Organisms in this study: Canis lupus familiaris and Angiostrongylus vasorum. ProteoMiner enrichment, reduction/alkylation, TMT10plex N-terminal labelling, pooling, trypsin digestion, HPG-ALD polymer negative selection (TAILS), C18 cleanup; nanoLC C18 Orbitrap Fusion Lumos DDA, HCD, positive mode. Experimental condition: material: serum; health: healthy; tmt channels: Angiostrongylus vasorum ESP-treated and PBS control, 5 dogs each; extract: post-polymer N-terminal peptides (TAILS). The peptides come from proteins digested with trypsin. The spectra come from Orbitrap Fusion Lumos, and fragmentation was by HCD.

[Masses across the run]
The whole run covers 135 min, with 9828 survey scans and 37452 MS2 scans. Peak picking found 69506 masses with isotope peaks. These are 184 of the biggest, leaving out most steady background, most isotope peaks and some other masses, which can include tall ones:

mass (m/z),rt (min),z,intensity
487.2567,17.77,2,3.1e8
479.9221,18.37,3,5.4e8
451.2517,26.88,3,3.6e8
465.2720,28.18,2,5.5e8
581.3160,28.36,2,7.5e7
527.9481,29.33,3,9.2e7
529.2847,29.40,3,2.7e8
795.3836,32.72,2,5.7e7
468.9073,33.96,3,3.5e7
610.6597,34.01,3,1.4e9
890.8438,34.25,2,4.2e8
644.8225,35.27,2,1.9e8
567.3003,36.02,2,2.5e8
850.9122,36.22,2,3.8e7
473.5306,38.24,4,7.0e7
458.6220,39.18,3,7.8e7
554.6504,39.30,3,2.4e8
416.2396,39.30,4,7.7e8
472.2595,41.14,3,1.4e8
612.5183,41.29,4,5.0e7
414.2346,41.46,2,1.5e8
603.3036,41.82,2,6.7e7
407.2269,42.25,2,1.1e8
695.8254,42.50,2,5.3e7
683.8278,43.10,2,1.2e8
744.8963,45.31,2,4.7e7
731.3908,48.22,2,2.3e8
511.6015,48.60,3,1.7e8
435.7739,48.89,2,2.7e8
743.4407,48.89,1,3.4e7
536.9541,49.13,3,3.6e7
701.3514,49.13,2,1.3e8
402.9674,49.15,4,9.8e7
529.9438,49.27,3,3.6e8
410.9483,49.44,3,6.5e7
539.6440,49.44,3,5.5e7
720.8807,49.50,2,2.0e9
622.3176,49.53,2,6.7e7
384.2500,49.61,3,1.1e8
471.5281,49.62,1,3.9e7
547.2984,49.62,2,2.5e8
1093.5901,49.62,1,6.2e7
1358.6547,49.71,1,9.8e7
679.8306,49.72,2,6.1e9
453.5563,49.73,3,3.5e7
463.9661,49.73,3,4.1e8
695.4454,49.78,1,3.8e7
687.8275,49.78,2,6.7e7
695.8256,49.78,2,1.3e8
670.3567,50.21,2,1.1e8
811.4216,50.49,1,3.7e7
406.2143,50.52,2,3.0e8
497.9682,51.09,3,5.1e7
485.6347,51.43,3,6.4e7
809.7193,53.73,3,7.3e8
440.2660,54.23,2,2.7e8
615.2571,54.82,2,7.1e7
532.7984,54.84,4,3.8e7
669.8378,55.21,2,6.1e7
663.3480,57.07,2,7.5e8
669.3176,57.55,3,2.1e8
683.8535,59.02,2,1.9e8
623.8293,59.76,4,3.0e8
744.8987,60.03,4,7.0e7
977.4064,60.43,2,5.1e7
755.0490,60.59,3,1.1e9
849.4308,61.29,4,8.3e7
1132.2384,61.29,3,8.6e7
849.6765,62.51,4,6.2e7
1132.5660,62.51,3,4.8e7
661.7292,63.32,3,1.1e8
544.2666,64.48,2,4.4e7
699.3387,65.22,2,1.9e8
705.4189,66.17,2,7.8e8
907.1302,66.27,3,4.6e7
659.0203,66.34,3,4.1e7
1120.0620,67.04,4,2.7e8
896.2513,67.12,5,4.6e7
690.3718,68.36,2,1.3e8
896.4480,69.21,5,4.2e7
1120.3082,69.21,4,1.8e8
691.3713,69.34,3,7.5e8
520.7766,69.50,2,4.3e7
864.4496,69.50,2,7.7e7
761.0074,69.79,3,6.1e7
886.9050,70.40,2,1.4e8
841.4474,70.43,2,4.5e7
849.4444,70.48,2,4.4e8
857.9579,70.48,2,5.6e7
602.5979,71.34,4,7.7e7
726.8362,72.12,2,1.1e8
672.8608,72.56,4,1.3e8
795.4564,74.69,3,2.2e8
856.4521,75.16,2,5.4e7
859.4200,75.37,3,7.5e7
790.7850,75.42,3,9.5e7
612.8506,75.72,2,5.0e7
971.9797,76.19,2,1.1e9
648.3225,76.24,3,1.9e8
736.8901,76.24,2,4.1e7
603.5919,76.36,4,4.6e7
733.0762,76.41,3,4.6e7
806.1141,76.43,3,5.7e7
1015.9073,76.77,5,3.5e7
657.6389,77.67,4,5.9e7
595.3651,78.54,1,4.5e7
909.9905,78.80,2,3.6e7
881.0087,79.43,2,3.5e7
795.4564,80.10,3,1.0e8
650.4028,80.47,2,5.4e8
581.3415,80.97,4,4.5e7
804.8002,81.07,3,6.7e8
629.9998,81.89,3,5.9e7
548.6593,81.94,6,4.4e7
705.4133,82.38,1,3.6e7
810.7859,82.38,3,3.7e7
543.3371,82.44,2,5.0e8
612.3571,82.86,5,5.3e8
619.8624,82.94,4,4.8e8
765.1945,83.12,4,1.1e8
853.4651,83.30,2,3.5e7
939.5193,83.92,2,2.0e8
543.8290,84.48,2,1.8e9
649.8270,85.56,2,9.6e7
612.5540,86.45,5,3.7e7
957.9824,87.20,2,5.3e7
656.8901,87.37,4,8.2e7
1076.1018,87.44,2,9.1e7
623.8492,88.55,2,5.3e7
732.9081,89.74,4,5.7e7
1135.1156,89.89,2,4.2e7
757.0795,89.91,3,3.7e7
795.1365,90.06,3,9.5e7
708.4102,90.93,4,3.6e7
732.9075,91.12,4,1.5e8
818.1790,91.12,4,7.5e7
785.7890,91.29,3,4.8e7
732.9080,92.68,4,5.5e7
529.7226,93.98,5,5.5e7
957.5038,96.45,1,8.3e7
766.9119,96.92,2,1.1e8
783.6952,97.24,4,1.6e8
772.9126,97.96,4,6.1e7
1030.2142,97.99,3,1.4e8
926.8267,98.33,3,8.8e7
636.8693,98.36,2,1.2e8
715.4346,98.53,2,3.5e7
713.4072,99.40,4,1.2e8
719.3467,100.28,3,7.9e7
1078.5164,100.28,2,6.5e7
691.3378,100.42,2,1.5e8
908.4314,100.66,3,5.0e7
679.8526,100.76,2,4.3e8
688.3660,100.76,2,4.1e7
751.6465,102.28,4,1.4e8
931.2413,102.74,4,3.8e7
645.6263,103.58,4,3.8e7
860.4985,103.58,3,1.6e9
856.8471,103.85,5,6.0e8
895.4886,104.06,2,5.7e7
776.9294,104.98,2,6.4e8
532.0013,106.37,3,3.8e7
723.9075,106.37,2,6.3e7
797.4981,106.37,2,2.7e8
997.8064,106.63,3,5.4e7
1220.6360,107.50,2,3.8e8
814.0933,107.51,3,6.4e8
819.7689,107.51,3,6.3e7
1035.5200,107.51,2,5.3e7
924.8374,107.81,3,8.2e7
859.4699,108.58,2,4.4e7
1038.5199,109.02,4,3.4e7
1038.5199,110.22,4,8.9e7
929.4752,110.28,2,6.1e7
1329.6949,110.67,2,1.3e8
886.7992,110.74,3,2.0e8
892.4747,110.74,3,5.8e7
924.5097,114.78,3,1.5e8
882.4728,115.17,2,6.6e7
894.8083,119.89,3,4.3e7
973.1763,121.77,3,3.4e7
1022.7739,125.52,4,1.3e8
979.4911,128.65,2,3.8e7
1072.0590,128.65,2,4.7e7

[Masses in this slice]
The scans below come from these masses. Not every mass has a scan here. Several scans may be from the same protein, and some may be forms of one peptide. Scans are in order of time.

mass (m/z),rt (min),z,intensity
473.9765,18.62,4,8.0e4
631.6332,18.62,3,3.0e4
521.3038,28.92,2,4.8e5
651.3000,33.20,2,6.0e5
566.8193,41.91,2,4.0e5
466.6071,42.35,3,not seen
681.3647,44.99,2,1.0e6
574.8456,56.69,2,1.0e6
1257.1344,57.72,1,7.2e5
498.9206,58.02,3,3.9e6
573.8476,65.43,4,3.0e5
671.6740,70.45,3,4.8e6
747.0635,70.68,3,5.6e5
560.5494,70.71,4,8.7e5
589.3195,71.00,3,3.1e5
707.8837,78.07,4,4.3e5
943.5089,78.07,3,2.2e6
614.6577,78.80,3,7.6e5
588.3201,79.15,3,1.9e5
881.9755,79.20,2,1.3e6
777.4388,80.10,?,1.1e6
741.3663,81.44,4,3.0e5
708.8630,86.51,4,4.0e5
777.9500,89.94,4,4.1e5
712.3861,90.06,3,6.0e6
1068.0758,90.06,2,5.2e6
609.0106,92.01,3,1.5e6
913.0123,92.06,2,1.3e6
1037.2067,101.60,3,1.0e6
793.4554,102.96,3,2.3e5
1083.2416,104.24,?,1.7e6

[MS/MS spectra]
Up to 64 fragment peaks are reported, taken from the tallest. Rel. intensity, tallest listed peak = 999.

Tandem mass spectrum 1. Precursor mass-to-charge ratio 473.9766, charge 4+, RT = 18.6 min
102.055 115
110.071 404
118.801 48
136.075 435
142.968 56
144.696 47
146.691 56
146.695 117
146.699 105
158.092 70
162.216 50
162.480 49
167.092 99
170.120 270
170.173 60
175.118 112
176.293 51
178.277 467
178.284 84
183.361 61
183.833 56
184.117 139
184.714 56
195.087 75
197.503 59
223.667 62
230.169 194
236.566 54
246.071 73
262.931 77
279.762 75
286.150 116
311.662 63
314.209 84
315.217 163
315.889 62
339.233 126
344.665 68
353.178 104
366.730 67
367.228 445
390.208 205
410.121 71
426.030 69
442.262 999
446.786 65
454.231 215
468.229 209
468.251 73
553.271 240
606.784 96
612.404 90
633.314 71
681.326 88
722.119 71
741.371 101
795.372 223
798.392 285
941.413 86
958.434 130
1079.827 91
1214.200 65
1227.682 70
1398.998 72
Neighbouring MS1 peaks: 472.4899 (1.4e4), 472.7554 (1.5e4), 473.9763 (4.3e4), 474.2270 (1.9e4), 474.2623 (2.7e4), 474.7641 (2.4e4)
ID: [TMT6plex]-HEGSTGHYNQYSQR
Estimated probability: 0.99
Protein: Fibronectin (FN1, Q28275, Canis lupus)
Marked peaks:
mz,ion
367.23,b1
136.08,imm Y
110.07,imm H
798.39,b6
553.27,y4
795.37,y6
468.23,b7²⁺
390.21,y3
230.17,intact tag
184.12,b1²⁺
958.43,y7
339.23,a1
286.15,y2-NH3
102.06,imm E
175.12,y1
741.37,b5
167.09,internal-GH-CO
606.78,b9²⁺
681.33,y5
941.41,y7-NH3
195.09,internal-GH
158.09,y1-NH3
311.66,b4-H2O²⁺

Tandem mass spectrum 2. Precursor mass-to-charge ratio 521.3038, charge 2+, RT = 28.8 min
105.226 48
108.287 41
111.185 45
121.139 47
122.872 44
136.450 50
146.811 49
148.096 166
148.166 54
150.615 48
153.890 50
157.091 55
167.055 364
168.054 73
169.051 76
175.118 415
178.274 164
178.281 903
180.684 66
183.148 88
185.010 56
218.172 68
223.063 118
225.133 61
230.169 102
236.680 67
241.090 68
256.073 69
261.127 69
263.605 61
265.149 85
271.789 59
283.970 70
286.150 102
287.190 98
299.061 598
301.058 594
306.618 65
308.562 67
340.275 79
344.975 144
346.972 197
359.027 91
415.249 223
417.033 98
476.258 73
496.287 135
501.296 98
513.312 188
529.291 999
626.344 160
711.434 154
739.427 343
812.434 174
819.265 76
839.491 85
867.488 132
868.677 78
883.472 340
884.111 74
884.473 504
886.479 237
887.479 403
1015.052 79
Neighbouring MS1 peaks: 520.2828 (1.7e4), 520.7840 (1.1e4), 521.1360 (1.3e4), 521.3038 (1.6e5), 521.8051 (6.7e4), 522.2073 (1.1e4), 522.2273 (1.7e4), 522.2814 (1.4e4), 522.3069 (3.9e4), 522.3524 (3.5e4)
ID: [TMT6plex]-GQNPIQR
Estimated probability: 0.98
Protein: Fibronectin (FN1, Q28275, Canis lupus)
Marked peaks:
mz,ion
529.29,b3
175.12,y1
739.43,b5
415.25,b2
513.31,y4
626.34,b4
711.43,a5
496.29,y4-NH3
867.49,b6
230.17,intact tag
286.15,y2-NH3
501.30,a3
287.19,b1
839.49,a6

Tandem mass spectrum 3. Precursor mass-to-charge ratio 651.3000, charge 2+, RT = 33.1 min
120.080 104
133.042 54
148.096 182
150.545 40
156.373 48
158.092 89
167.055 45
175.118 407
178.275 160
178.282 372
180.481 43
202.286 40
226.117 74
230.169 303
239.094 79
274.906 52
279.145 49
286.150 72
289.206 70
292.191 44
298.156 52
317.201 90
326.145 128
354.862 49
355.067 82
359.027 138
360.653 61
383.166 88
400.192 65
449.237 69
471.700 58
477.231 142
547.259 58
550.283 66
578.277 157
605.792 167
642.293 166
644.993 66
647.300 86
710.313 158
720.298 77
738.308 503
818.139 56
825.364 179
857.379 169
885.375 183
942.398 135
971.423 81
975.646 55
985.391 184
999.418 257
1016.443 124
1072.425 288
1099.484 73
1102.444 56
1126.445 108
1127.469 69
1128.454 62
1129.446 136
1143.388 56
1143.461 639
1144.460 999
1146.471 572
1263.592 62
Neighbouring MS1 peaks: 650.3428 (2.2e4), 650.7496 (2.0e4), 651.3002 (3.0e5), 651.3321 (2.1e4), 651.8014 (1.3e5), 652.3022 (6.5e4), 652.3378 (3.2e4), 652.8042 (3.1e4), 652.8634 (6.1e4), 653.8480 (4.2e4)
ID: [TMT6plex]-SC[Carbamidomethyl]TC[Carbamidomethyl]FGGQR
Estimated probability: 0.99
Protein: Fibronectin (FN1, Q28275, Canis lupus)
Marked peaks:
mz,ion
738.31,b4
175.12,y1
230.17,intact tag
999.42,b7
985.39,y8
885.38,b5
825.36,y7
857.38,a5
642.29,prec-H2O²⁺
710.31,a4
578.28,b3
477.23,b2
942.40,b6
120.08,imm F
317.20,b1
158.09,y1-NH3
971.42,a7
720.30,b4-H2O
1099.48,a8
286.15,y2-NH3
289.21,a1
449.24,a2
1127.47,b8
550.28,a3
400.19,y4-NH3
547.26,y5-NH3
133.04,imm C(cam)

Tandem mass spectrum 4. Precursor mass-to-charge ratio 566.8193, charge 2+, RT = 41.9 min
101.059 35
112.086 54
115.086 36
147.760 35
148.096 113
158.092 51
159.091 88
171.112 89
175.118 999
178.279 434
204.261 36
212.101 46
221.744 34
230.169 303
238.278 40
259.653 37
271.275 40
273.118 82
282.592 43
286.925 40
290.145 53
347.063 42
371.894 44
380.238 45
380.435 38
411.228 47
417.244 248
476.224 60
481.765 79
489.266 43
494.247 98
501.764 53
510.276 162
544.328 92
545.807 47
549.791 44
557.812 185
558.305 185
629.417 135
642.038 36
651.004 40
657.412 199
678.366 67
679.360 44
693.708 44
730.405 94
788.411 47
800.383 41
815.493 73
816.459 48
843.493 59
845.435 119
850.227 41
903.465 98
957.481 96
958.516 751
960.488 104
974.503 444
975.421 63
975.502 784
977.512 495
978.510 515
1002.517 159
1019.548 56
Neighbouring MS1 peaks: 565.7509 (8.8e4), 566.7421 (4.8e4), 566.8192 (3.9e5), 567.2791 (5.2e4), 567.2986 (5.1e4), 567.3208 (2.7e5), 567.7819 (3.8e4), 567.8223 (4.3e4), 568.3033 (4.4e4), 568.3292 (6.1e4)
ID: IGEK[TMT6plex]WDR
Estimated probability: 0.99
Protein: Fibronectin (FN1, Q28275, Canis lupus)
Marked peaks:
mz,ion
175.12,y1
958.52,b6
230.17,intact tag
417.24,y4²⁺
657.41,b4
558.31,prec-NH3²⁺
557.81,prec-H2O²⁺
510.28,y6²⁺
1002.52,y6-NH3
629.42,a4
730.41,internal-GEK[TMT6plex]W
544.33,internal-GEK[TMT6plex]
171.11,b2
159.09,imm W
273.12,y2-NH3
481.77,y5²⁺
815.49,a5
476.22,y3
843.49,b5
1019.55,y6
112.09,imm R-NH3
290.15,y2
501.76,y6-NH3²⁺
158.09,y1-NH3
816.46,y4-NH3
788.41,internal-EK[TMT6plex]WD

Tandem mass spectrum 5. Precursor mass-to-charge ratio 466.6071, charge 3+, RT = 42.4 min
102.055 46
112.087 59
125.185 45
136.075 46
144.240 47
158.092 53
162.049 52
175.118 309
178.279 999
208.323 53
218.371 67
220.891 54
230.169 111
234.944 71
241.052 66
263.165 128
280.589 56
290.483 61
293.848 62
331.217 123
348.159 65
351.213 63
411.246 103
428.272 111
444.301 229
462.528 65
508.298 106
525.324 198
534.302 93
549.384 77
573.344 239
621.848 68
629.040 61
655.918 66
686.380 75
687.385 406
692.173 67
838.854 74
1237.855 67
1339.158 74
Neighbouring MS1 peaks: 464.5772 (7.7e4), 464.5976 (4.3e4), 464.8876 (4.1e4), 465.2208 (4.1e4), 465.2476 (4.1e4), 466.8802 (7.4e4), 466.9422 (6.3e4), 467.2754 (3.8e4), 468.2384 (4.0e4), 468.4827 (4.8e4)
ID: [TMT6plex]-TLENVSPPRR
Estimated probability: 0.99
Protein: Fibronectin (FN1, Q28275, Canis lupus)
Marked peaks:
mz,ion
687.39,b4
175.12,y1
573.34,b3
444.30,b2
525.32,y4
263.17,y4²⁺
331.22,b1
428.27,y3
230.17,intact tag
508.30,y4-NH3
411.25,y3-NH3
534.30,y9²⁺
351.21,internal-PPR
112.09,imm R-NH3
158.09,y1-NH3
102.06,imm E

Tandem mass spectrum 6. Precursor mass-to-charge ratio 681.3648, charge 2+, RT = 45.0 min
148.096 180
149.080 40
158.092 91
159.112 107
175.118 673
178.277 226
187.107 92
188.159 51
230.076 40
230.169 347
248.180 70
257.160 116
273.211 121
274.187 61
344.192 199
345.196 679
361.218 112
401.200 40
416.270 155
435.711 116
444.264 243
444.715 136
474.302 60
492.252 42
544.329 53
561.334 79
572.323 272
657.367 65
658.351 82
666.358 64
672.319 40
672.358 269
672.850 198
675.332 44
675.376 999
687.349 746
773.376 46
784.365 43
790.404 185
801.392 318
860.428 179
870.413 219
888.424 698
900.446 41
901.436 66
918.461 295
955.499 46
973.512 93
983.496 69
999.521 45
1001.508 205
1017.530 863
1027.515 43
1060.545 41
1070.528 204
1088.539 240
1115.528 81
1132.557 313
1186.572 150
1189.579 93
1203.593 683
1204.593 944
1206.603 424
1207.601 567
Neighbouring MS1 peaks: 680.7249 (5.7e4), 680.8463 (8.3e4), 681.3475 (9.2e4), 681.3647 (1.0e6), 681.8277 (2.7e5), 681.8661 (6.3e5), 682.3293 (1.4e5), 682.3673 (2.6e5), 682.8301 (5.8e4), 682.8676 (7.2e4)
ID: [TMT6plex]-DVQDNSISVR
Estimated probability: 0.99
Protein: Fibronectin (FN1, Q28275, Canis lupus)
Marked peaks:
mz,ion
675.38,y6
1017.53,y9
687.35,b4
888.42,b6
345.20,b1
175.12,y1
230.17,intact tag
801.39,b5
918.46,y8
572.32,b3
672.36,prec-H2O²⁺
444.26,b2
1088.54,b8
870.41,b6-H2O
1001.51,b7
1070.53,b8-H2O
344.19,y3-NH3
672.85,prec-NH3²⁺
790.40,y7
860.43,a6
416.27,a2
257.16,y2-NH3
361.22,y3
159.11,internal-SV-CO
973.51,a7
187.11,internal-SV
158.09,y1-NH3
658.35,y6-NH3
561.33,y5
983.50,b7-H2O
901.44,y8-NH3
657.37,y6-H2O
274.19,y2
474.30,y4
544.33,a3
773.38,y7-NH3
999.52,y9-H2O
784.37,b5-NH3
1060.55,a8
900.45,y8-H2O
230.08,internal-DN

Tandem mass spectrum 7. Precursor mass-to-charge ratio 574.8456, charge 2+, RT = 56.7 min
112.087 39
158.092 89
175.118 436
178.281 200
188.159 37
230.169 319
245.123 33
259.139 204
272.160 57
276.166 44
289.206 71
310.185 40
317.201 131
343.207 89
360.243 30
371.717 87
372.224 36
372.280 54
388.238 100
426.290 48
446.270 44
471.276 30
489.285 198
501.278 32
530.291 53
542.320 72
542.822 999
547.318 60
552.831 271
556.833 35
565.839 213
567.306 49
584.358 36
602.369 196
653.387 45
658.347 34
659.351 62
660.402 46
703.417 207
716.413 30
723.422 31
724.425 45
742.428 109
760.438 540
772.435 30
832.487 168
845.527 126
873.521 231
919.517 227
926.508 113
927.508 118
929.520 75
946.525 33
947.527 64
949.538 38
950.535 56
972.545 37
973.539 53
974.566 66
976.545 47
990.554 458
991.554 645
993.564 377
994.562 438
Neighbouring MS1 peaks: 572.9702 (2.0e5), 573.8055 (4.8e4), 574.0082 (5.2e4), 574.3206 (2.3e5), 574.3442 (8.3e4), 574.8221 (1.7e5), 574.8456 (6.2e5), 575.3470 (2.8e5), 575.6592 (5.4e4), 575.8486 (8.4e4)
ID: [TMT6plex]-SATLTGLTR
Estimated probability: 0.99
Protein: Fibronectin (FN1, Q28275, Canis lupus)
Marked peaks:
mz,ion
760.44,b6
175.12,y1
230.17,intact tag
873.52,b7
565.84,prec-H2O²⁺
703.42,b5
259.14,y2-NH3
489.29,b3
602.37,b4
832.49,y8
317.20,b1
845.53,a7
742.43,b6-H2O
388.24,b2
158.09,y1-NH3
289.21,a1
974.57,b8
547.32,y5
272.16,internal-LTG
530.29,y5-NH3
660.40,y6
446.27,y4
276.17,y2
112.09,imm R-NH3
584.36,b4-H2O
372.22,y3-NH3
471.28,b3-H2O
360.24,a2

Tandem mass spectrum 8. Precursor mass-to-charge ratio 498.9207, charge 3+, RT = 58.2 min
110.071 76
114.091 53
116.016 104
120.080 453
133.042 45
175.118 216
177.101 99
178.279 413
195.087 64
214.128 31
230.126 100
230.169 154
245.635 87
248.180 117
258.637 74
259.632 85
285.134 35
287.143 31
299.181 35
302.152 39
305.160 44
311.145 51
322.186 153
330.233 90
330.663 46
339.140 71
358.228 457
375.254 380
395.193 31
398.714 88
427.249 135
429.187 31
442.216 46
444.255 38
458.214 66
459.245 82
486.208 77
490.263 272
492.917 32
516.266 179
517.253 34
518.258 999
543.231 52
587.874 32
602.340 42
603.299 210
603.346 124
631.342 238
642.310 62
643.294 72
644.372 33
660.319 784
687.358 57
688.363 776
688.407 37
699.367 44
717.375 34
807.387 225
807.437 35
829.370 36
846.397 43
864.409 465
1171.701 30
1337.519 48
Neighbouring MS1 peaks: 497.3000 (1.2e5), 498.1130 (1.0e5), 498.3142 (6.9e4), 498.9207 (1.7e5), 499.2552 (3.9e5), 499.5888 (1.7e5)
ID: [TMT6plex]-QC[Carbamidomethyl]LGFGSGHFR
Estimated probability: 0.99
Protein: Fibronectin (FN1, Q28275, Canis lupus)
Marked peaks:
mz,ion
518.26,b2
660.32,y6
688.36,b4
864.41,y8
358.23,b1
120.08,imm F
490.26,a2
631.34,b3
807.39,y7
175.12,y1
603.30,y5
516.27,y4
230.17,intact tag
322.19,y2
603.35,a3
230.13,y3²⁺
330.23,a1
459.25,y3
110.07,imm H
258.64,y4²⁺
643.29,y6-NH3
339.14,internal-GSGH
195.09,internal-GH
642.31,y6-H2O
442.22,y3-NH3
330.66,y6²⁺
133.04,imm C(cam)
305.16,y2-NH3
846.40,y8-H2O
302.15,y5²⁺
285.13,internal-HF
492.92,prec-H2O³⁺
429.19,internal-SGHF
395.19,y7-H2O²⁺

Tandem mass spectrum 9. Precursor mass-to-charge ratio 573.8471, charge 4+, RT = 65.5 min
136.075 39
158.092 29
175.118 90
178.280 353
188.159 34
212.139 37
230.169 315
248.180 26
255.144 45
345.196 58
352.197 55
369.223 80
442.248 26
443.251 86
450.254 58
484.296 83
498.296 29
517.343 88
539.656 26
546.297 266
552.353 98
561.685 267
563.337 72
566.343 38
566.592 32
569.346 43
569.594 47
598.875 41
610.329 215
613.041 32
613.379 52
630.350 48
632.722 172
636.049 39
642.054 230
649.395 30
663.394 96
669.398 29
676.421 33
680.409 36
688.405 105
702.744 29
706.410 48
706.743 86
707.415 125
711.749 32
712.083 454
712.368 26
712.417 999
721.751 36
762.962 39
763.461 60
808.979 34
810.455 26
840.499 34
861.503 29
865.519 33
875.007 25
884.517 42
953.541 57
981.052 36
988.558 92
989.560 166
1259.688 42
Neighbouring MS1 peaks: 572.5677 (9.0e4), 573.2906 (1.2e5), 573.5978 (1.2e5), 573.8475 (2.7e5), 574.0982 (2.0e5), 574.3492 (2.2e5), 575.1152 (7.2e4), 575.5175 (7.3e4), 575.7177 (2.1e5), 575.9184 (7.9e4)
ID: [TMT6plex]-GYIIK[TMT6plex]YEK[TMT6plex]PGSPPR
Estimated probability: 0.99
Protein: Fibronectin (FN1, Q28275, Canis lupus)
Marked peaks:
mz,ion
230.17,intact tag
561.69,b8³⁺
642.05,b11³⁺
610.33,y6
663.39,b7²⁺
175.12,y1
517.34,b5²⁺
484.30,y7²⁺
369.22,y3
563.34,b3
450.25,b2
352.20,y3-NH3
613.38,b10³⁺ 13C
630.35,y9²⁺
569.59,prec-NH3⁴⁺
255.14,y2-NH3
569.35,prec-H2O⁴⁺
1259.69,y9
598.88,b6²⁺
136.08,imm Y
808.98,y10²⁺
865.52,y11²⁺
676.42,b4
613.04,b10³⁺
158.09,y1-NH3
669.40,y13³⁺
539.66,y10³⁺

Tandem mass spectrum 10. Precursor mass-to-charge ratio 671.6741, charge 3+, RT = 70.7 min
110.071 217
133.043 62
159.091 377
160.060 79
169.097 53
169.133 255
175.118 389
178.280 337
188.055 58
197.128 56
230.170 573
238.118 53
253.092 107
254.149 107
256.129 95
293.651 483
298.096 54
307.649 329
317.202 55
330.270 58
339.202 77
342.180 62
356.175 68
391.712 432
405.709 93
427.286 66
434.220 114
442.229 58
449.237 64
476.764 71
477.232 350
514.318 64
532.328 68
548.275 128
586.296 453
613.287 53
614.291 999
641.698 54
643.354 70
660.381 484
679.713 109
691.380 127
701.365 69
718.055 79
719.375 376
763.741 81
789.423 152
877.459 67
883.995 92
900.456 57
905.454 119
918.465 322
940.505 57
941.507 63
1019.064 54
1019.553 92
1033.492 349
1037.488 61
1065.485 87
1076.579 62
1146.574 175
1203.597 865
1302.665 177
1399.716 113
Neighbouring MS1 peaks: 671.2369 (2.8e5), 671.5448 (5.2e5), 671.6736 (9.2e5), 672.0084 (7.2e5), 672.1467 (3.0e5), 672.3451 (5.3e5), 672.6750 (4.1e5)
ID: [TMT6plex]-SC[Carbamidomethyl]HPVGIDEEPLQFR
Estimated probability: 0.99
Protein: Fibronectin (FN1, Q28275, Canis lupus)
Marked peaks:
mz,ion
614.29,b3
1203.60,y10
230.17,intact tag
660.38,y5
586.30,a3
175.12,y1
477.23,b2
1033.49,y8
307.65,b3²⁺
918.47,y7
169.13,internal-PV-CO
110.07,imm H
1302.67,y11
1146.57,y9
789.42,y6
548.28,b8²⁺
434.22,b6²⁺
1399.72,y12
254.15,internal-PVG
405.71,b5²⁺
339.20,internal-PLQ
643.35,y5-NH3
356.18,b4²⁺
449.24,a2
133.04,imm C(cam)
900.46,y7-H2O
197.13,internal-PV
317.20,b1
298.10,internal-C[Carbamidomethyl]H

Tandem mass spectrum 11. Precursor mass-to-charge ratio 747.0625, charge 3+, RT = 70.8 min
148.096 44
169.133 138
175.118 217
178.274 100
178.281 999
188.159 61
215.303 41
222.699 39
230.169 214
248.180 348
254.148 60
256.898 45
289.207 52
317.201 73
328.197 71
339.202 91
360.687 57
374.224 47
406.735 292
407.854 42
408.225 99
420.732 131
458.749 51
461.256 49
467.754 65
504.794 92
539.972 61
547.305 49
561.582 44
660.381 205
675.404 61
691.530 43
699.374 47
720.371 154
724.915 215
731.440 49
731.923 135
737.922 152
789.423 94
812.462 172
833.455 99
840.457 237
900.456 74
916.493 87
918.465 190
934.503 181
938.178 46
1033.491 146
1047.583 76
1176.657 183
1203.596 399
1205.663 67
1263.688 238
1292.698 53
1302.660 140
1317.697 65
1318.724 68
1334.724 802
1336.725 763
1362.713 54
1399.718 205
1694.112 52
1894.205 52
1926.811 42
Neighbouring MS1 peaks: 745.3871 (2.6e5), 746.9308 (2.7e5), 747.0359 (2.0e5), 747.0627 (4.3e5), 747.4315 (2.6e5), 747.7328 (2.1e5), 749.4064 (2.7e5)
Against scan 10, the neutral mass is about 226.17 Da heavier. The peaks in common include scan 10's y1, y5, y6, y7, y8, y10, y11 and y12. Shifted by that mass, divided by the ion's charge: that scan's b3 to 840.46 (b5 here), b3²⁺ to 420.73 (b5²⁺ here), b6²⁺ to 547.31 (b8²⁺ here).
ID: [TMT6plex]-IISC[Carbamidomethyl]HPVGIDEEPLQFR
Estimated probability: 0.99
Protein: Fibronectin (FN1, Q28275, Canis lupus)
Marked peaks:
mz,ion
1203.60,y10
840.46,b5
175.12,y1
230.17,intact tag
1399.72,y12
660.38,y5
918.47,y7
812.46,a5
1033.49,y8
1302.66,y11
420.73,b5²⁺
789.42,y6
339.20,internal-PLQ
900.46,y7-H2O
254.15,internal-PVG
547.31,b8²⁺

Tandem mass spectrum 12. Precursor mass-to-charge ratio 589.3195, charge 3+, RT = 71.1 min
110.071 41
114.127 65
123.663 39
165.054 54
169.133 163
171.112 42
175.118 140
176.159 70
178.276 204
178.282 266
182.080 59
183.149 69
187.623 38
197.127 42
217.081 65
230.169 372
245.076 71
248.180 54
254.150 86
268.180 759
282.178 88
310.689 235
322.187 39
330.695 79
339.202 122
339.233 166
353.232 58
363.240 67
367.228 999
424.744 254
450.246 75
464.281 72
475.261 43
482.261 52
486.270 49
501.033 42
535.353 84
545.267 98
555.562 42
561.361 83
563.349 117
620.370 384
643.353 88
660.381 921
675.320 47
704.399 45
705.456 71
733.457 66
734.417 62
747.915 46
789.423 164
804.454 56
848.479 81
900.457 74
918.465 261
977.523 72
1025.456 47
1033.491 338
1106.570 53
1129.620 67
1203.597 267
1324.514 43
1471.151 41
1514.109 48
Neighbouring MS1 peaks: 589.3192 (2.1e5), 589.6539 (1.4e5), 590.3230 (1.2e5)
Against scan 10, this peptide measures about 247.06 Da lighter. Shared peaks include that scan's y1, y5, y6, y7 and y8. Shifted by that mass, divided by the ion's charge: scan 10's b3 to 367.23 (b1 here), b5²⁺ to 282.18 (b3²⁺ here), b6²⁺ to 310.69 (b4²⁺ here), b8²⁺ to 424.74 (b6²⁺ here).
ID: [TMT6plex]-HPVGIDEEPLQFR
Estimated probability: 0.99
Protein: Fibronectin (FN1, Q28275, Canis lupus)
Marked peaks:
mz,ion
367.23,b1
660.38,y5
620.37,b4
230.17,intact tag
1033.49,y8
918.47,y7
424.74,b6²⁺
310.69,b4²⁺
339.23,a1
789.42,y6
169.13,internal-PV-CO
175.12,y1
339.20,internal-PLQ
563.35,b3
282.18,b3²⁺
643.35,y5-NH3
254.15,internal-PVG
535.35,a3
848.48,b6
330.70,y5²⁺
450.25,y3
900.46,y7-H2O
977.52,b7
464.28,b2
245.08,internal-DE
705.46,a5
733.46,b5
217.08,internal-DE-CO
1106.57,b8
482.26,internal-PVGID
486.27,internal-PLQF
171.11,internal-GI
197.13,internal-PV
110.07,imm H
322.19,y2

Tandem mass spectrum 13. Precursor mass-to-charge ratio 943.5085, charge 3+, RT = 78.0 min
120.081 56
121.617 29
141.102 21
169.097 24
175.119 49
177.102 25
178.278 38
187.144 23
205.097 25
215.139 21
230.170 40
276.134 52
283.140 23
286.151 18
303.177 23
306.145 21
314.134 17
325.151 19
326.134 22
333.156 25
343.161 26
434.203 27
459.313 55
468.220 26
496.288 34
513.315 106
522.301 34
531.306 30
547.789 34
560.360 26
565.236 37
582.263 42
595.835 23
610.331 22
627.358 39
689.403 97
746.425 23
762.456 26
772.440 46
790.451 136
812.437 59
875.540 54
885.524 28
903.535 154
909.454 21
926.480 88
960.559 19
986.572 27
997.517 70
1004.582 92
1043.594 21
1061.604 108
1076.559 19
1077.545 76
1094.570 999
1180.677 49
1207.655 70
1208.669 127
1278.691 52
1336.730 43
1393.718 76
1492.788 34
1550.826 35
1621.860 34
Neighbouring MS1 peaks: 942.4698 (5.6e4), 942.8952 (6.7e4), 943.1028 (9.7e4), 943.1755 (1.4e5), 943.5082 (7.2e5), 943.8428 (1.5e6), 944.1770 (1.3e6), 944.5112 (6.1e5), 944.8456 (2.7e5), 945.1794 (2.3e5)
ID: TK[TMT6plex]TETITGFQVDAIPANGQNPIQR
Estimated probability: 0.98
Protein: Fibronectin (FN1, Q28275, Canis lupus)
Marked peaks:
mz,ion
1094.57,y10
903.54,b6
790.45,b5
1208.67,b9
1061.60,b8
513.32,y4
689.40,b4
1004.58,b7
926.48,y8
1077.55,y10-NH3
1393.72,y13
997.52,y9
1207.66,y11
812.44,y7
120.08,imm F
459.31,b2
875.54,a6
1278.69,y12
276.13,internal-FQ
1180.68,a9
175.12,y1
772.44,b5-H2O
1336.73,b10
582.26,internal-PANGQN
230.17,intact tag
627.36,y5
1550.83,b12
496.29,y4-NH3
547.79,y10²⁺
522.30,b8-H2O²⁺
1492.79,y14
1621.86,b13
531.31,b8²⁺
885.52,b6-H2O
434.20,internal-TGFQ
986.57,b7-H2O
560.36,b3
343.16,internal-QVD
762.46,a5
468.22,internal-PANGQ
205.10,internal-GF
177.10,internal-GF-CO
333.16,internal-GFQ
169.10,internal-PA
187.14,internal-TI-CO
283.14,internal-PAN
303.18,y2
595.84,b9-H2O²⁺
610.33,y5-NH3
306.15,internal-TGF
141.10,internal-PA-CO
1043.59,b8-H2O
909.45,y8-NH3
215.14,internal-TI
286.15,y2-NH3

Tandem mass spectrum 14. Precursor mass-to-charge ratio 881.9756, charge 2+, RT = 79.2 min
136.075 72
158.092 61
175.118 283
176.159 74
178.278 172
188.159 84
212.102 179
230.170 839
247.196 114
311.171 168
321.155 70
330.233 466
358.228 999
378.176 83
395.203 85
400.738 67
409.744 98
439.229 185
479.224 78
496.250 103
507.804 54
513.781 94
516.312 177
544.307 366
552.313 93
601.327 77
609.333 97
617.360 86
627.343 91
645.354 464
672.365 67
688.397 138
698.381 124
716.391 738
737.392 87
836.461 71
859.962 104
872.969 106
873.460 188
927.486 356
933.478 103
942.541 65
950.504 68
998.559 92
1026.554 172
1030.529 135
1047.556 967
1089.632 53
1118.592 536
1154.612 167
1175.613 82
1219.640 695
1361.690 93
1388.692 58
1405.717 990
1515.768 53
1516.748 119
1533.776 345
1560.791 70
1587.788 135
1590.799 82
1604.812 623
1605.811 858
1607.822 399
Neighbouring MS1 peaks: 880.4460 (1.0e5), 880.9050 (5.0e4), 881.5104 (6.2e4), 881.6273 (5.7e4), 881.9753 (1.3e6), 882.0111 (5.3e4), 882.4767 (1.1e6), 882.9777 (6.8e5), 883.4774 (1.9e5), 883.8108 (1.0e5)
ID: [TMT6plex]-QWTAPNVQLTGYR
Estimated probability: 0.99
Protein: Fibronectin (FN1, Q28275, Canis lupus)
Marked peaks:
mz,ion
358.23,b1
1405.72,y12
1047.56,y9
230.17,intact tag
716.39,b4
1219.64,y11
1118.59,y10
330.23,a1
645.35,b3
544.31,b2
927.49,b6
175.12,y1
873.46,prec-NH3²⁺
439.23,internal-PNVQ
212.10,internal-PN
516.31,a2
1026.55,b7
311.17,internal-PNV
1154.61,b8
688.40,a4
1030.53,y9-NH3
698.38,b4-H2O
872.97,prec-H2O²⁺
933.48,y8-NH3
496.25,y4
609.33,y5
552.31,internal-PNVQL
998.56,a7
627.34,b3-H2O
737.39,y6
617.36,a3
395.20,y3
378.18,y3-NH3
479.22,y4-NH3
136.08,imm Y
836.46,y7
321.16,y2-NH3
950.50,y8
158.09,y1-NH3
1388.69,y12-NH3

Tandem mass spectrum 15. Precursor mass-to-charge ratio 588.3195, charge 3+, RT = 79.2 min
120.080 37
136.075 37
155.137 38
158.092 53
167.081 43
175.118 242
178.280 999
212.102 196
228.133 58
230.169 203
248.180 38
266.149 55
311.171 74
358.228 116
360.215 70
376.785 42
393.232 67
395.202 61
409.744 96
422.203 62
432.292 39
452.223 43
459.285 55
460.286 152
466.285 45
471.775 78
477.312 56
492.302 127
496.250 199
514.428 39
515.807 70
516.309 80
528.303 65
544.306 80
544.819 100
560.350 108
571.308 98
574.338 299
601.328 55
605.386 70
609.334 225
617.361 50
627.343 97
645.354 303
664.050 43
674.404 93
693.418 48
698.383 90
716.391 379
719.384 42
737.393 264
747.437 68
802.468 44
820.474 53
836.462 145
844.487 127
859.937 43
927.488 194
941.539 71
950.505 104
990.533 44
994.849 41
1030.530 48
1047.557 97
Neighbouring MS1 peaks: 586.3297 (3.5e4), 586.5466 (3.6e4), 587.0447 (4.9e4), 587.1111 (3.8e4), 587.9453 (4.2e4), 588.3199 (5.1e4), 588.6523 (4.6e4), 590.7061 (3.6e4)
The same neutral mass as scan 14, in a different charge state and at about the same time. Shared peaks include that scan's y1, y3, y4, y5, y6, y7, y8 and y9.
ID: [TMT6plex]-QWTAPNVQLTGYR
Estimated probability: 0.99
Protein: Fibronectin (FN1, Q28275, Canis lupus)
Marked peaks:
mz,ion
716.39,b4
645.35,b3
737.39,y6
175.12,y1
609.33,y5
230.17,intact tag
496.25,y4
212.10,internal-PN
927.49,b6
836.46,y7
358.23,b1
950.51,y8
627.34,b3-H2O
1047.56,y9
698.38,b4-H2O
544.31,b2
516.31,a2
311.17,internal-PNV
395.20,y3
228.13,internal-VQ
158.09,y1-NH3
617.36,a3
1030.53,y9-NH3
719.38,y6-H2O
136.08,imm Y

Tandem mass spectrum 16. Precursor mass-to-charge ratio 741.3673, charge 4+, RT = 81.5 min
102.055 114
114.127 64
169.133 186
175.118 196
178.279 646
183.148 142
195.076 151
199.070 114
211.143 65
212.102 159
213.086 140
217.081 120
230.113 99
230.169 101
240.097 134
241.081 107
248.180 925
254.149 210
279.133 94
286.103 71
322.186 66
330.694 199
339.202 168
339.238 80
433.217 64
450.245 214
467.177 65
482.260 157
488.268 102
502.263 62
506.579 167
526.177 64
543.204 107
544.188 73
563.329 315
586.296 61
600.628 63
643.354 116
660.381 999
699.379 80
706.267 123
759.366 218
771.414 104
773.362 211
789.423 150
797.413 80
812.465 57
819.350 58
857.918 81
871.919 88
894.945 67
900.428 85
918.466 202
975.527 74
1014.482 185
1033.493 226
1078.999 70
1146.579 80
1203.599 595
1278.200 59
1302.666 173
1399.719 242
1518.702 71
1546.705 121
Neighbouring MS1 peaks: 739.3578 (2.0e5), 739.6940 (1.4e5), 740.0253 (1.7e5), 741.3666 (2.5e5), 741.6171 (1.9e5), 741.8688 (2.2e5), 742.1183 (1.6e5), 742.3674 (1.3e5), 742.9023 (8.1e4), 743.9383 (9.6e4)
Against scan 11, the neutral mass is about 723.27 Da heavier. Recurring here: scan 11's y1, y5, y6, y7, y8, y10, y11 and y12.
ID: [TMT6plex]-QESSEYIISC[Carbamidomethyl]HPVGIDEEPLQFR
Estimated probability: 0.99
Protein: Fibronectin (FN1, Q28275, Canis lupus)
Marked peaks:
mz,ion
660.38,y5
1203.60,y10
563.33,y4
1399.72,y12
1033.49,y8
450.25,y3
254.15,internal-PVG
918.47,y7
330.69,y5²⁺
175.12,y1
1014.48,b16-NH3²⁺
1302.67,y11
339.20,internal-PLQ
482.26,internal-PVGID
789.42,y6
183.15,internal-PL-CO
1546.71,b11-NH3
217.08,internal-ES
643.35,y5-NH3
199.07,internal-ES-H2O
102.06,imm E
771.41,y6-H2O
230.17,intact tag
871.92,b13-NH3²⁺
900.43,b14-NH3²⁺
1146.58,y9
1079.00,b17-NH3²⁺
322.19,y2
467.18,internal-SSEY
211.14,internal-PL
433.22,y3-NH3

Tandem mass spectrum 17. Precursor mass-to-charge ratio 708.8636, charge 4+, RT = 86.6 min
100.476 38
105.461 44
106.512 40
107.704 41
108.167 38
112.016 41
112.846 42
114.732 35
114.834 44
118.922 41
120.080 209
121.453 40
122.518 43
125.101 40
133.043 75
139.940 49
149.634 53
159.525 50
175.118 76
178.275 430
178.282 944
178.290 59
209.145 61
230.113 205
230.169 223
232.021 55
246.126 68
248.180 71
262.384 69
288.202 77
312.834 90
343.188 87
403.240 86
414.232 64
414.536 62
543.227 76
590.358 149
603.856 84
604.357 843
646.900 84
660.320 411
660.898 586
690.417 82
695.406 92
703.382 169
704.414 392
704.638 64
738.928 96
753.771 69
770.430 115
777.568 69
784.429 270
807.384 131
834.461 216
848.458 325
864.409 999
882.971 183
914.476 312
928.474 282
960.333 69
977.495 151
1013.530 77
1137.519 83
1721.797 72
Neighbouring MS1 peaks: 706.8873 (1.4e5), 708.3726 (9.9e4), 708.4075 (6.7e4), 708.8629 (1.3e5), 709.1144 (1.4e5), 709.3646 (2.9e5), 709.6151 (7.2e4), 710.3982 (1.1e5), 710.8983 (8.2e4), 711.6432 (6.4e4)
Against scan 8, this peptide measures about 1337.69 Da heavier. Recurring here: that scan's y1, y6, y7 and y8.
ID: [TMT6plex]-LSESGFK[TMT6plex]LSC[Carbamidomethyl]QC[Carbamidomethyl]LGFGSGHFR
Estimated probability: 0.99
Protein: Fibronectin (FN1, Q28275, Canis lupus)
Marked peaks:
mz,ion
864.41,y8
604.36,b7²⁺
660.90,b8²⁺
660.32,y6
704.41,b9²⁺
848.46,b11²⁺
928.47,b12²⁺
784.43,b10²⁺
230.17,intact tag
120.08,imm F
703.38,b5
977.50,y9
807.38,y7
695.41,b9-H2O²⁺
1137.52,y10
1013.53,b14²⁺
175.12,y1
133.04,imm C(cam)

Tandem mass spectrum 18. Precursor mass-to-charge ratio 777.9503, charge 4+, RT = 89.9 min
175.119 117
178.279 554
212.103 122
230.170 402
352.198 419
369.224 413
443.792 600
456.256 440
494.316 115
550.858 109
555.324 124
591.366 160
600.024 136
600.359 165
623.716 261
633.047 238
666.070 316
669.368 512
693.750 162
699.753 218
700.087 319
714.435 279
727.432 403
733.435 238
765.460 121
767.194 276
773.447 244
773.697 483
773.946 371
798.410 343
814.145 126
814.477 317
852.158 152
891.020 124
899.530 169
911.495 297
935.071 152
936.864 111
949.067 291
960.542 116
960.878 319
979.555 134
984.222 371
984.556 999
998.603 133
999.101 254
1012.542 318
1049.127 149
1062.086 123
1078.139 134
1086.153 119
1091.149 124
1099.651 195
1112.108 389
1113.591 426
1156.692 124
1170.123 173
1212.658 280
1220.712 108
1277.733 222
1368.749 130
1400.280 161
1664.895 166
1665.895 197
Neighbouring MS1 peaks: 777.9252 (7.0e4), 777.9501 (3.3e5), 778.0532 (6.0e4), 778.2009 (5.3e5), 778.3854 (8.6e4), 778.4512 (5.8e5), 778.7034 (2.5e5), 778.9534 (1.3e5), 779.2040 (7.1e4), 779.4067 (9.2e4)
ID: [TMT6plex]-ALK[TMT6plex]DTLTSRPAQGVVTTLENVSPPR
Estimated probability: 0.99
Protein: Fibronectin (FN1, Q28275, Canis lupus)
Marked peaks:
mz,ion
443.79,b4²⁺
669.37,y6
773.70,prec-NH3⁴⁺
456.26,y4
1113.59,y10
352.20,y3-NH3
369.22,y3
230.17,intact tag
1112.11,y21²⁺
773.95,prec-NH3⁴⁺ 13C
798.41,y7
700.09,b16³⁺ 13C
1012.54,y9
814.48,b19³⁺ 13C
666.07,b15³⁺
911.50,y8
949.07,b14²⁺
1212.66,y11
714.44,b9-NH3²⁺
999.10,b15²⁺ 13C
773.45,prec-H2O⁴⁺
733.44,b17³⁺
633.05,b14³⁺
1277.73,b20²⁺
699.75,b16³⁺
1665.90,y16 13C
1099.65,b17²⁺
899.53,b13²⁺
1664.90,y16
600.36,b13³⁺ 13C
852.16,b20³⁺
1049.13,b16²⁺
600.02,b13³⁺
998.60,b15²⁺
1368.75,y13
814.15,b19³⁺
555.32,y5
891.02,b13-NH3²⁺
175.12,y1
494.32,b5²⁺
936.86,y24³⁺
550.86,b6²⁺
1220.71,b19²⁺

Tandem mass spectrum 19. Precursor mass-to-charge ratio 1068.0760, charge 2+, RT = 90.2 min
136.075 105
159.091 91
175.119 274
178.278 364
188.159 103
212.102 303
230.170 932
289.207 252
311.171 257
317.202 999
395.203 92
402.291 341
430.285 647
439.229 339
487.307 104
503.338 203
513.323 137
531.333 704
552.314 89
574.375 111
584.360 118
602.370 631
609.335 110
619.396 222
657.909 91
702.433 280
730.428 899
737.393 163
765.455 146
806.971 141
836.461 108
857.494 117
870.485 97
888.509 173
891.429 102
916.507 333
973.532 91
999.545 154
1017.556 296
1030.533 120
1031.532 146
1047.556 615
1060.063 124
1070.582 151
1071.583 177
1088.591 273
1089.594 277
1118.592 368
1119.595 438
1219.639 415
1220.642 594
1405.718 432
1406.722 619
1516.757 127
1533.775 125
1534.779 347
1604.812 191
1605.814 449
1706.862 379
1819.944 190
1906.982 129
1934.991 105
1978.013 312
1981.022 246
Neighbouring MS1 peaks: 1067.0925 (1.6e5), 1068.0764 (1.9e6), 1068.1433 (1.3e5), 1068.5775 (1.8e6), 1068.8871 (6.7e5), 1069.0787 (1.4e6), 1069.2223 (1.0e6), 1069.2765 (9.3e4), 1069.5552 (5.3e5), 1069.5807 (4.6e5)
Compared with scan 15, the neutral mass is about 372.20 Da heavier. The peaks in common include that scan's y1, y3, y5, y6, y7 and y9. Moved by the same mass: scan 15's b1 to 730.43 (b5 here), b2 to 916.51 (b6 here), b3 to 1017.56 (b7 here), b4 to 1088.59 (b8 here).
ID: [TMT6plex]-SLTAQWTAPNVQLTGYR
Estimated probability: 0.99
Protein: Fibronectin (FN1, Q28275, Canis lupus)
Marked peaks:
mz,ion
317.20,b1
230.17,intact tag
730.43,b5
531.33,b3
430.29,b2
602.37,b4
1406.72,y12 13C
1047.56,y9
1220.64,y11 13C
1119.60,y10 13C
1405.72,y12
1219.64,y11
1118.59,y10
402.29,a2
439.23,internal-PNVQ
916.51,b6
212.10,internal-PN
1017.56,b7
702.43,a5
1089.59,b8 13C
175.12,y1
1088.59,b8
311.17,internal-PNV
289.21,a1
503.34,a3
1604.81,y14
1071.58,b8-H2O 13C
888.51,a6
737.39,y6
999.55,b7-H2O
1070.58,b8-H2O
1031.53,y9-NH3 13C
513.32,b3-H2O
1516.76,y13-NH3
1533.78,y13
1030.53,y9-NH3
584.36,b4-H2O
574.38,a4
609.34,y5
836.46,y7
136.08,imm Y
395.20,y3
159.09,imm W
552.31,internal-PNVQL

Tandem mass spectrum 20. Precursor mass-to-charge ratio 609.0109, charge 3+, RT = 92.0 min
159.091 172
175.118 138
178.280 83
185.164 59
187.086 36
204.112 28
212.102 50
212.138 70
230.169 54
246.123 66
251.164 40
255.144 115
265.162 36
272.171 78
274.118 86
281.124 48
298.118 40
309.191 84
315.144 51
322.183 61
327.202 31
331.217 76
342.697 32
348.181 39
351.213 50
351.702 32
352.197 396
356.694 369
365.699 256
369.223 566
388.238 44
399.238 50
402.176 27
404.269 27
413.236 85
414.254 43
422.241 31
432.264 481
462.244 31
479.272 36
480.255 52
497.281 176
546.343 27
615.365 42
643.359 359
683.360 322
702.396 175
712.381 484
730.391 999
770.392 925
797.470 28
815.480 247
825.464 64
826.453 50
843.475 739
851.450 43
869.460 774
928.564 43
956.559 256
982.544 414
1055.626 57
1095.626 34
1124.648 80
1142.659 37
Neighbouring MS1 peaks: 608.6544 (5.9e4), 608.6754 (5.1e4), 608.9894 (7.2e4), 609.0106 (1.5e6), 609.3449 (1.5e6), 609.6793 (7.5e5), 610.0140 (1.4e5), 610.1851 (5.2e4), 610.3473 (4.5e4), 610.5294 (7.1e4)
ID: [TMT6plex]-TTPNSLLVSWQPPR
Estimated probability: 0.99
Protein: Fibronectin (FN1, Q28275, Canis lupus)
Marked peaks:
mz,ion
730.39,b5
770.39,y6
869.46,y7
843.48,b6
369.22,y3
712.38,b5-H2O
432.26,b2
982.54,y8
352.20,y3-NH3
643.36,b4
683.36,y5
956.56,b7
815.48,a6
497.28,y4
702.40,a5
159.09,imm W
175.12,y1
255.14,y2-NH3
274.12,internal-SW
1124.65,b9-H2O
272.17,y2
331.22,b1
246.12,internal-SW-CO
825.46,b6-H2O
1055.63,b8
230.17,intact tag
480.26,y4-NH3
315.14,internal-WQ
826.45,b6-NH3
351.21,y3-H2O
212.10,internal-PN
414.25,b2-H2O
851.45,y7-H2O
928.56,a7
615.37,a4
1142.66,b9
479.27,y4-H2O
1095.63,y9
404.27,a2
402.18,internal-SWQ

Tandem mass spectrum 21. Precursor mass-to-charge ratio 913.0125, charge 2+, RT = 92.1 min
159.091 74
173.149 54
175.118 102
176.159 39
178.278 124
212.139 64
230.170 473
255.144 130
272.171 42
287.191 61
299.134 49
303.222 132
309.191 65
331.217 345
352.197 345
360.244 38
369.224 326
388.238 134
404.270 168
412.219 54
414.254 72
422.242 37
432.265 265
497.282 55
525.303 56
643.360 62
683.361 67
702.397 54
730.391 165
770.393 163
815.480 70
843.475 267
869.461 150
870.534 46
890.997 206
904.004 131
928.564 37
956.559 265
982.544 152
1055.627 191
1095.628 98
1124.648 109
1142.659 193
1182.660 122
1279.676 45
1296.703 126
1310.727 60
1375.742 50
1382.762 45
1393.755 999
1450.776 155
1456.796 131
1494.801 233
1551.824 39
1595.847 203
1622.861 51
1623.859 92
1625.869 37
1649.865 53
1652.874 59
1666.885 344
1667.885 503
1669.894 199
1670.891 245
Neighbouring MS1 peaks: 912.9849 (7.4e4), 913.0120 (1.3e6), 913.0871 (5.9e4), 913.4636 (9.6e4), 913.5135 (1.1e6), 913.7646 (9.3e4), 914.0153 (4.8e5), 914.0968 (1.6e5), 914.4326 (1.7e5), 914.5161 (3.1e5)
The same neutral mass as scan 20, at another charge and at about the same time. Recurring here: scan 20's y2, y3, y4, y5, y6, y7, y8 and y9.
ID: [TMT6plex]-TTPNSLLVSWQPPR
Estimated probability: 0.99
Protein: Fibronectin (FN1, Q28275, Canis lupus)
Marked peaks:
mz,ion
1393.76,y12
230.17,intact tag
331.22,b1
352.20,y3-NH3
369.22,y3
843.48,b6
432.27,b2
956.56,b7
1494.80,y13
1142.66,b9
1055.63,b8
404.27,a2
730.39,b5
770.39,y6
982.54,y8
869.46,y7
303.22,a1
1456.80,b11
904.00,prec-H2O²⁺
255.14,y2-NH3
1296.70,y11
1182.66,y10
1124.65,b9-H2O
175.12,y1
1095.63,y9
159.09,imm W
414.25,b2-H2O
815.48,a6
683.36,y5
643.36,b4
1310.73,b10-H2O
525.30,internal-PNSLL
497.28,y4
412.22,internal-PNSL
702.40,a5
1375.74,y12-H2O
299.13,internal-PNS
1279.68,y11-NH3
272.17,y2
928.56,a7

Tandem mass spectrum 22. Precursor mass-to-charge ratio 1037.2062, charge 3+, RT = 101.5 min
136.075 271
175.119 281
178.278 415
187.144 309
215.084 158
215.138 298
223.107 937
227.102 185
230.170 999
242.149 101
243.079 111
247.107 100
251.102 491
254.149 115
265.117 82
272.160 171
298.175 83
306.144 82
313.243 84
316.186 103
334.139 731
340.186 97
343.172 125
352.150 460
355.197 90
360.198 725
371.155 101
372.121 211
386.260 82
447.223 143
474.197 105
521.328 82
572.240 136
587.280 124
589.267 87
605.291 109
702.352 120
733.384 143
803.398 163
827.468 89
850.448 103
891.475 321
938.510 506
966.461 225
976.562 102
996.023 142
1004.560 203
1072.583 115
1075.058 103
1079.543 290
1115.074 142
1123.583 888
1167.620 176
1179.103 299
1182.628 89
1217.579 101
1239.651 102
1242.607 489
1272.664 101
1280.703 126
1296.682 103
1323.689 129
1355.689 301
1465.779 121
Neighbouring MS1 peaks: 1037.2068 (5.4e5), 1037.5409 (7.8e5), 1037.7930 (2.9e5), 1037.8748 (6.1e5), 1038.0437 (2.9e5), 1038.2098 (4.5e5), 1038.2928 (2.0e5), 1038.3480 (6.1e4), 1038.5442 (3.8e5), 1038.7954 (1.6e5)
ID: SYTITGLQPGTDYK[TMT6plex]IYLYTLNDNAR
Estimated probability: 0.99
Protein: Fibronectin (FN1, Q28275, Canis lupus)
Marked peaks:
mz,ion
230.17,intact tag
223.11,a2
1123.58,y17²⁺
334.14,b3-H2O
360.20,y3
938.51,y13²⁺
251.10,b2
1242.61,y10
352.15,b3
891.48,internal-PGTDYK[TMT6plex]
187.14,internal-TI-CO
1355.69,y11
1179.10,y18-NH3²⁺
215.14,internal-TI
1079.54,y9
175.12,y1
136.08,imm Y
966.46,y8
272.16,internal-ITG
803.40,y7
447.22,b4-H2O
1115.07,y17-NH3²⁺
996.02,y14²⁺
572.24,y5-NH3
343.17,y3-NH3
702.35,y6
254.15,internal-ITG-H2O
1072.58,b17²⁺
605.29,b6-H2O
316.19,internal-TIT
1075.06,y16²⁺
371.16,internal-PGTD
1272.66,y20²⁺
242.15,internal-LQ
247.11,internal-YT-H2O
589.27,y5
298.18,internal-TIT-H2O
265.12,internal-YT
521.33,internal-YK[TMT6plex]

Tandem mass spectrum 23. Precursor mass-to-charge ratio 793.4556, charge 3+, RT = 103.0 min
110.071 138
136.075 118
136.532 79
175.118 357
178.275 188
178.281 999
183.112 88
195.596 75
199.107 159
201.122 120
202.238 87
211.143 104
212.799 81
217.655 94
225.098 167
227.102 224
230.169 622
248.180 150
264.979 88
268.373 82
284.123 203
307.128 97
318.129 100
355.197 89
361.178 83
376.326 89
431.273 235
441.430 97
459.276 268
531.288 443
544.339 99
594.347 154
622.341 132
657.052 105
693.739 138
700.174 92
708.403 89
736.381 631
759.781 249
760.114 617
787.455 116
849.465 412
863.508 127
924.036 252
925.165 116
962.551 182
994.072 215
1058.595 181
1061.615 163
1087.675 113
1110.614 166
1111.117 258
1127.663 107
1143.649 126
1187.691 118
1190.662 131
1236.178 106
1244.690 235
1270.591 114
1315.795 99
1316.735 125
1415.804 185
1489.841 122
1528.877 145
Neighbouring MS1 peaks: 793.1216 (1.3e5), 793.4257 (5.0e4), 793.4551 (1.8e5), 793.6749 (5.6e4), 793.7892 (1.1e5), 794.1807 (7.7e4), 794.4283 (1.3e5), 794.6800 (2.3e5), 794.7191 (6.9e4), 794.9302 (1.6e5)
ID: [TMT6plex]-GATYNIIVEALK[TMT6plex]DQK[Succinyl]R selected as M+1
Estimated probability: 0.90
Protein: Fibronectin (FN1, Q28275, Canis lupus)
Marked peaks:
mz,ion
736.38,b5
230.17,intact tag
531.29,y3
849.47,b6
175.12,y1
459.28,b3
924.04,b13²⁺
1415.80,y9
962.55,b7
1061.62,b8
594.35,y7²⁺
1528.88,y10
622.34,b4
1190.66,b9
1316.74,y8
1187.69,y7
136.08,imm Y
708.40,y9²⁺

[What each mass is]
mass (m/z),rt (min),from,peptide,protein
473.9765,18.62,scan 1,[TMT6plex]-HEGSTGHYNQYSQR,FN1
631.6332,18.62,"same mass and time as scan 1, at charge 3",[TMT6plex]-HEGSTGHYNQYSQR,FN1
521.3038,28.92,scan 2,[TMT6plex]-GQNPIQR,FN1
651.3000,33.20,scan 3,[TMT6plex]-SC[Carbamidomethyl]TC[Carbamidomethyl]FGGQR,FN1
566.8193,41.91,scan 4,IGEK[TMT6plex]WDR,FN1
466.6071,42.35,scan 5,[TMT6plex]-TLENVSPPRR,FN1
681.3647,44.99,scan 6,[TMT6plex]-DVQDNSISVR,FN1
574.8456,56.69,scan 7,[TMT6plex]-SATLTGLTR,FN1
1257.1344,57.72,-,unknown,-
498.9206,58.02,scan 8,[TMT6plex]-QC[Carbamidomethyl]LGFGSGHFR,FN1
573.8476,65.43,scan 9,[TMT6plex]-GYIIK[TMT6plex]YEK[TMT6plex]PGSPPR,FN1
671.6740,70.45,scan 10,[TMT6plex]-SC[Carbamidomethyl]HPVGIDEEPLQFR,FN1
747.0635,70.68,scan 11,[TMT6plex]-IISC[Carbamidomethyl]HPVGIDEEPLQFR,FN1
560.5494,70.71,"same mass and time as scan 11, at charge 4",[TMT6plex]-IISC[Carbamidomethyl]HPVGIDEEPLQFR,FN1
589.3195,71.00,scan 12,[TMT6plex]-HPVGIDEEPLQFR,FN1
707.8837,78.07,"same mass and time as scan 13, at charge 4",TK[TMT6plex]TETITGFQVDAIPANGQNPIQR,FN1
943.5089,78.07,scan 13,TK[TMT6plex]TETITGFQVDAIPANGQNPIQR,FN1
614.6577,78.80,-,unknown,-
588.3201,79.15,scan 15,[TMT6plex]-QWTAPNVQLTGYR,FN1
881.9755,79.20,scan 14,[TMT6plex]-QWTAPNVQLTGYR,FN1
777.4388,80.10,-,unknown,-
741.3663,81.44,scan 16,[TMT6plex]-QESSEYIISC[Carbamidomethyl]HPVGIDEEPLQFR,FN1
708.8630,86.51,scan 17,[TMT6plex]-LSESGFK[TMT6plex]LSC[Carbamidomethyl]QC[Carbamidomethyl]LGFGSGHFR,FN1
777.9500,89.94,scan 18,[TMT6plex]-ALK[TMT6plex]DTLTSRPAQGVVTTLENVSPPR,FN1
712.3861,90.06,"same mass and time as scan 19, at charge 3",[TMT6plex]-SLTAQWTAPNVQLTGYR,FN1
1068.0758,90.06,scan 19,[TMT6plex]-SLTAQWTAPNVQLTGYR,FN1
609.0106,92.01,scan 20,[TMT6plex]-TTPNSLLVSWQPPR,FN1
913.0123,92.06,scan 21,[TMT6plex]-TTPNSLLVSWQPPR,FN1
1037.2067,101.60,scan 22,SYTITGLQPGTDYK[TMT6plex]IYLYTLNDNAR,FN1
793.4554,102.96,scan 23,[TMT6plex]-GATYNIIVEALK[TMT6plex]DQK[Succinyl]R selected as M+1,FN1
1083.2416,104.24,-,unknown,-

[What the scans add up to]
- Scans 1, 2, 3, 4, 5, 6, 7, 8, 9, 10, 11, 12, 13, 14, 15, 16, 17, 18, 19, 20, 21, 22 and 23: 21 peptides of Fibronectin (FN1, Q28275, Canis lupus). These scans cover residues 1591-1600, 1686-1702, 1743-1768, 1785-1808, 1816-1840, 1868-1881, 1886-1899, 1961-1983, 1990-2014, 2047-2067, 2083-2089, 2141-2149 and 2165-2178 of its 2208 residues.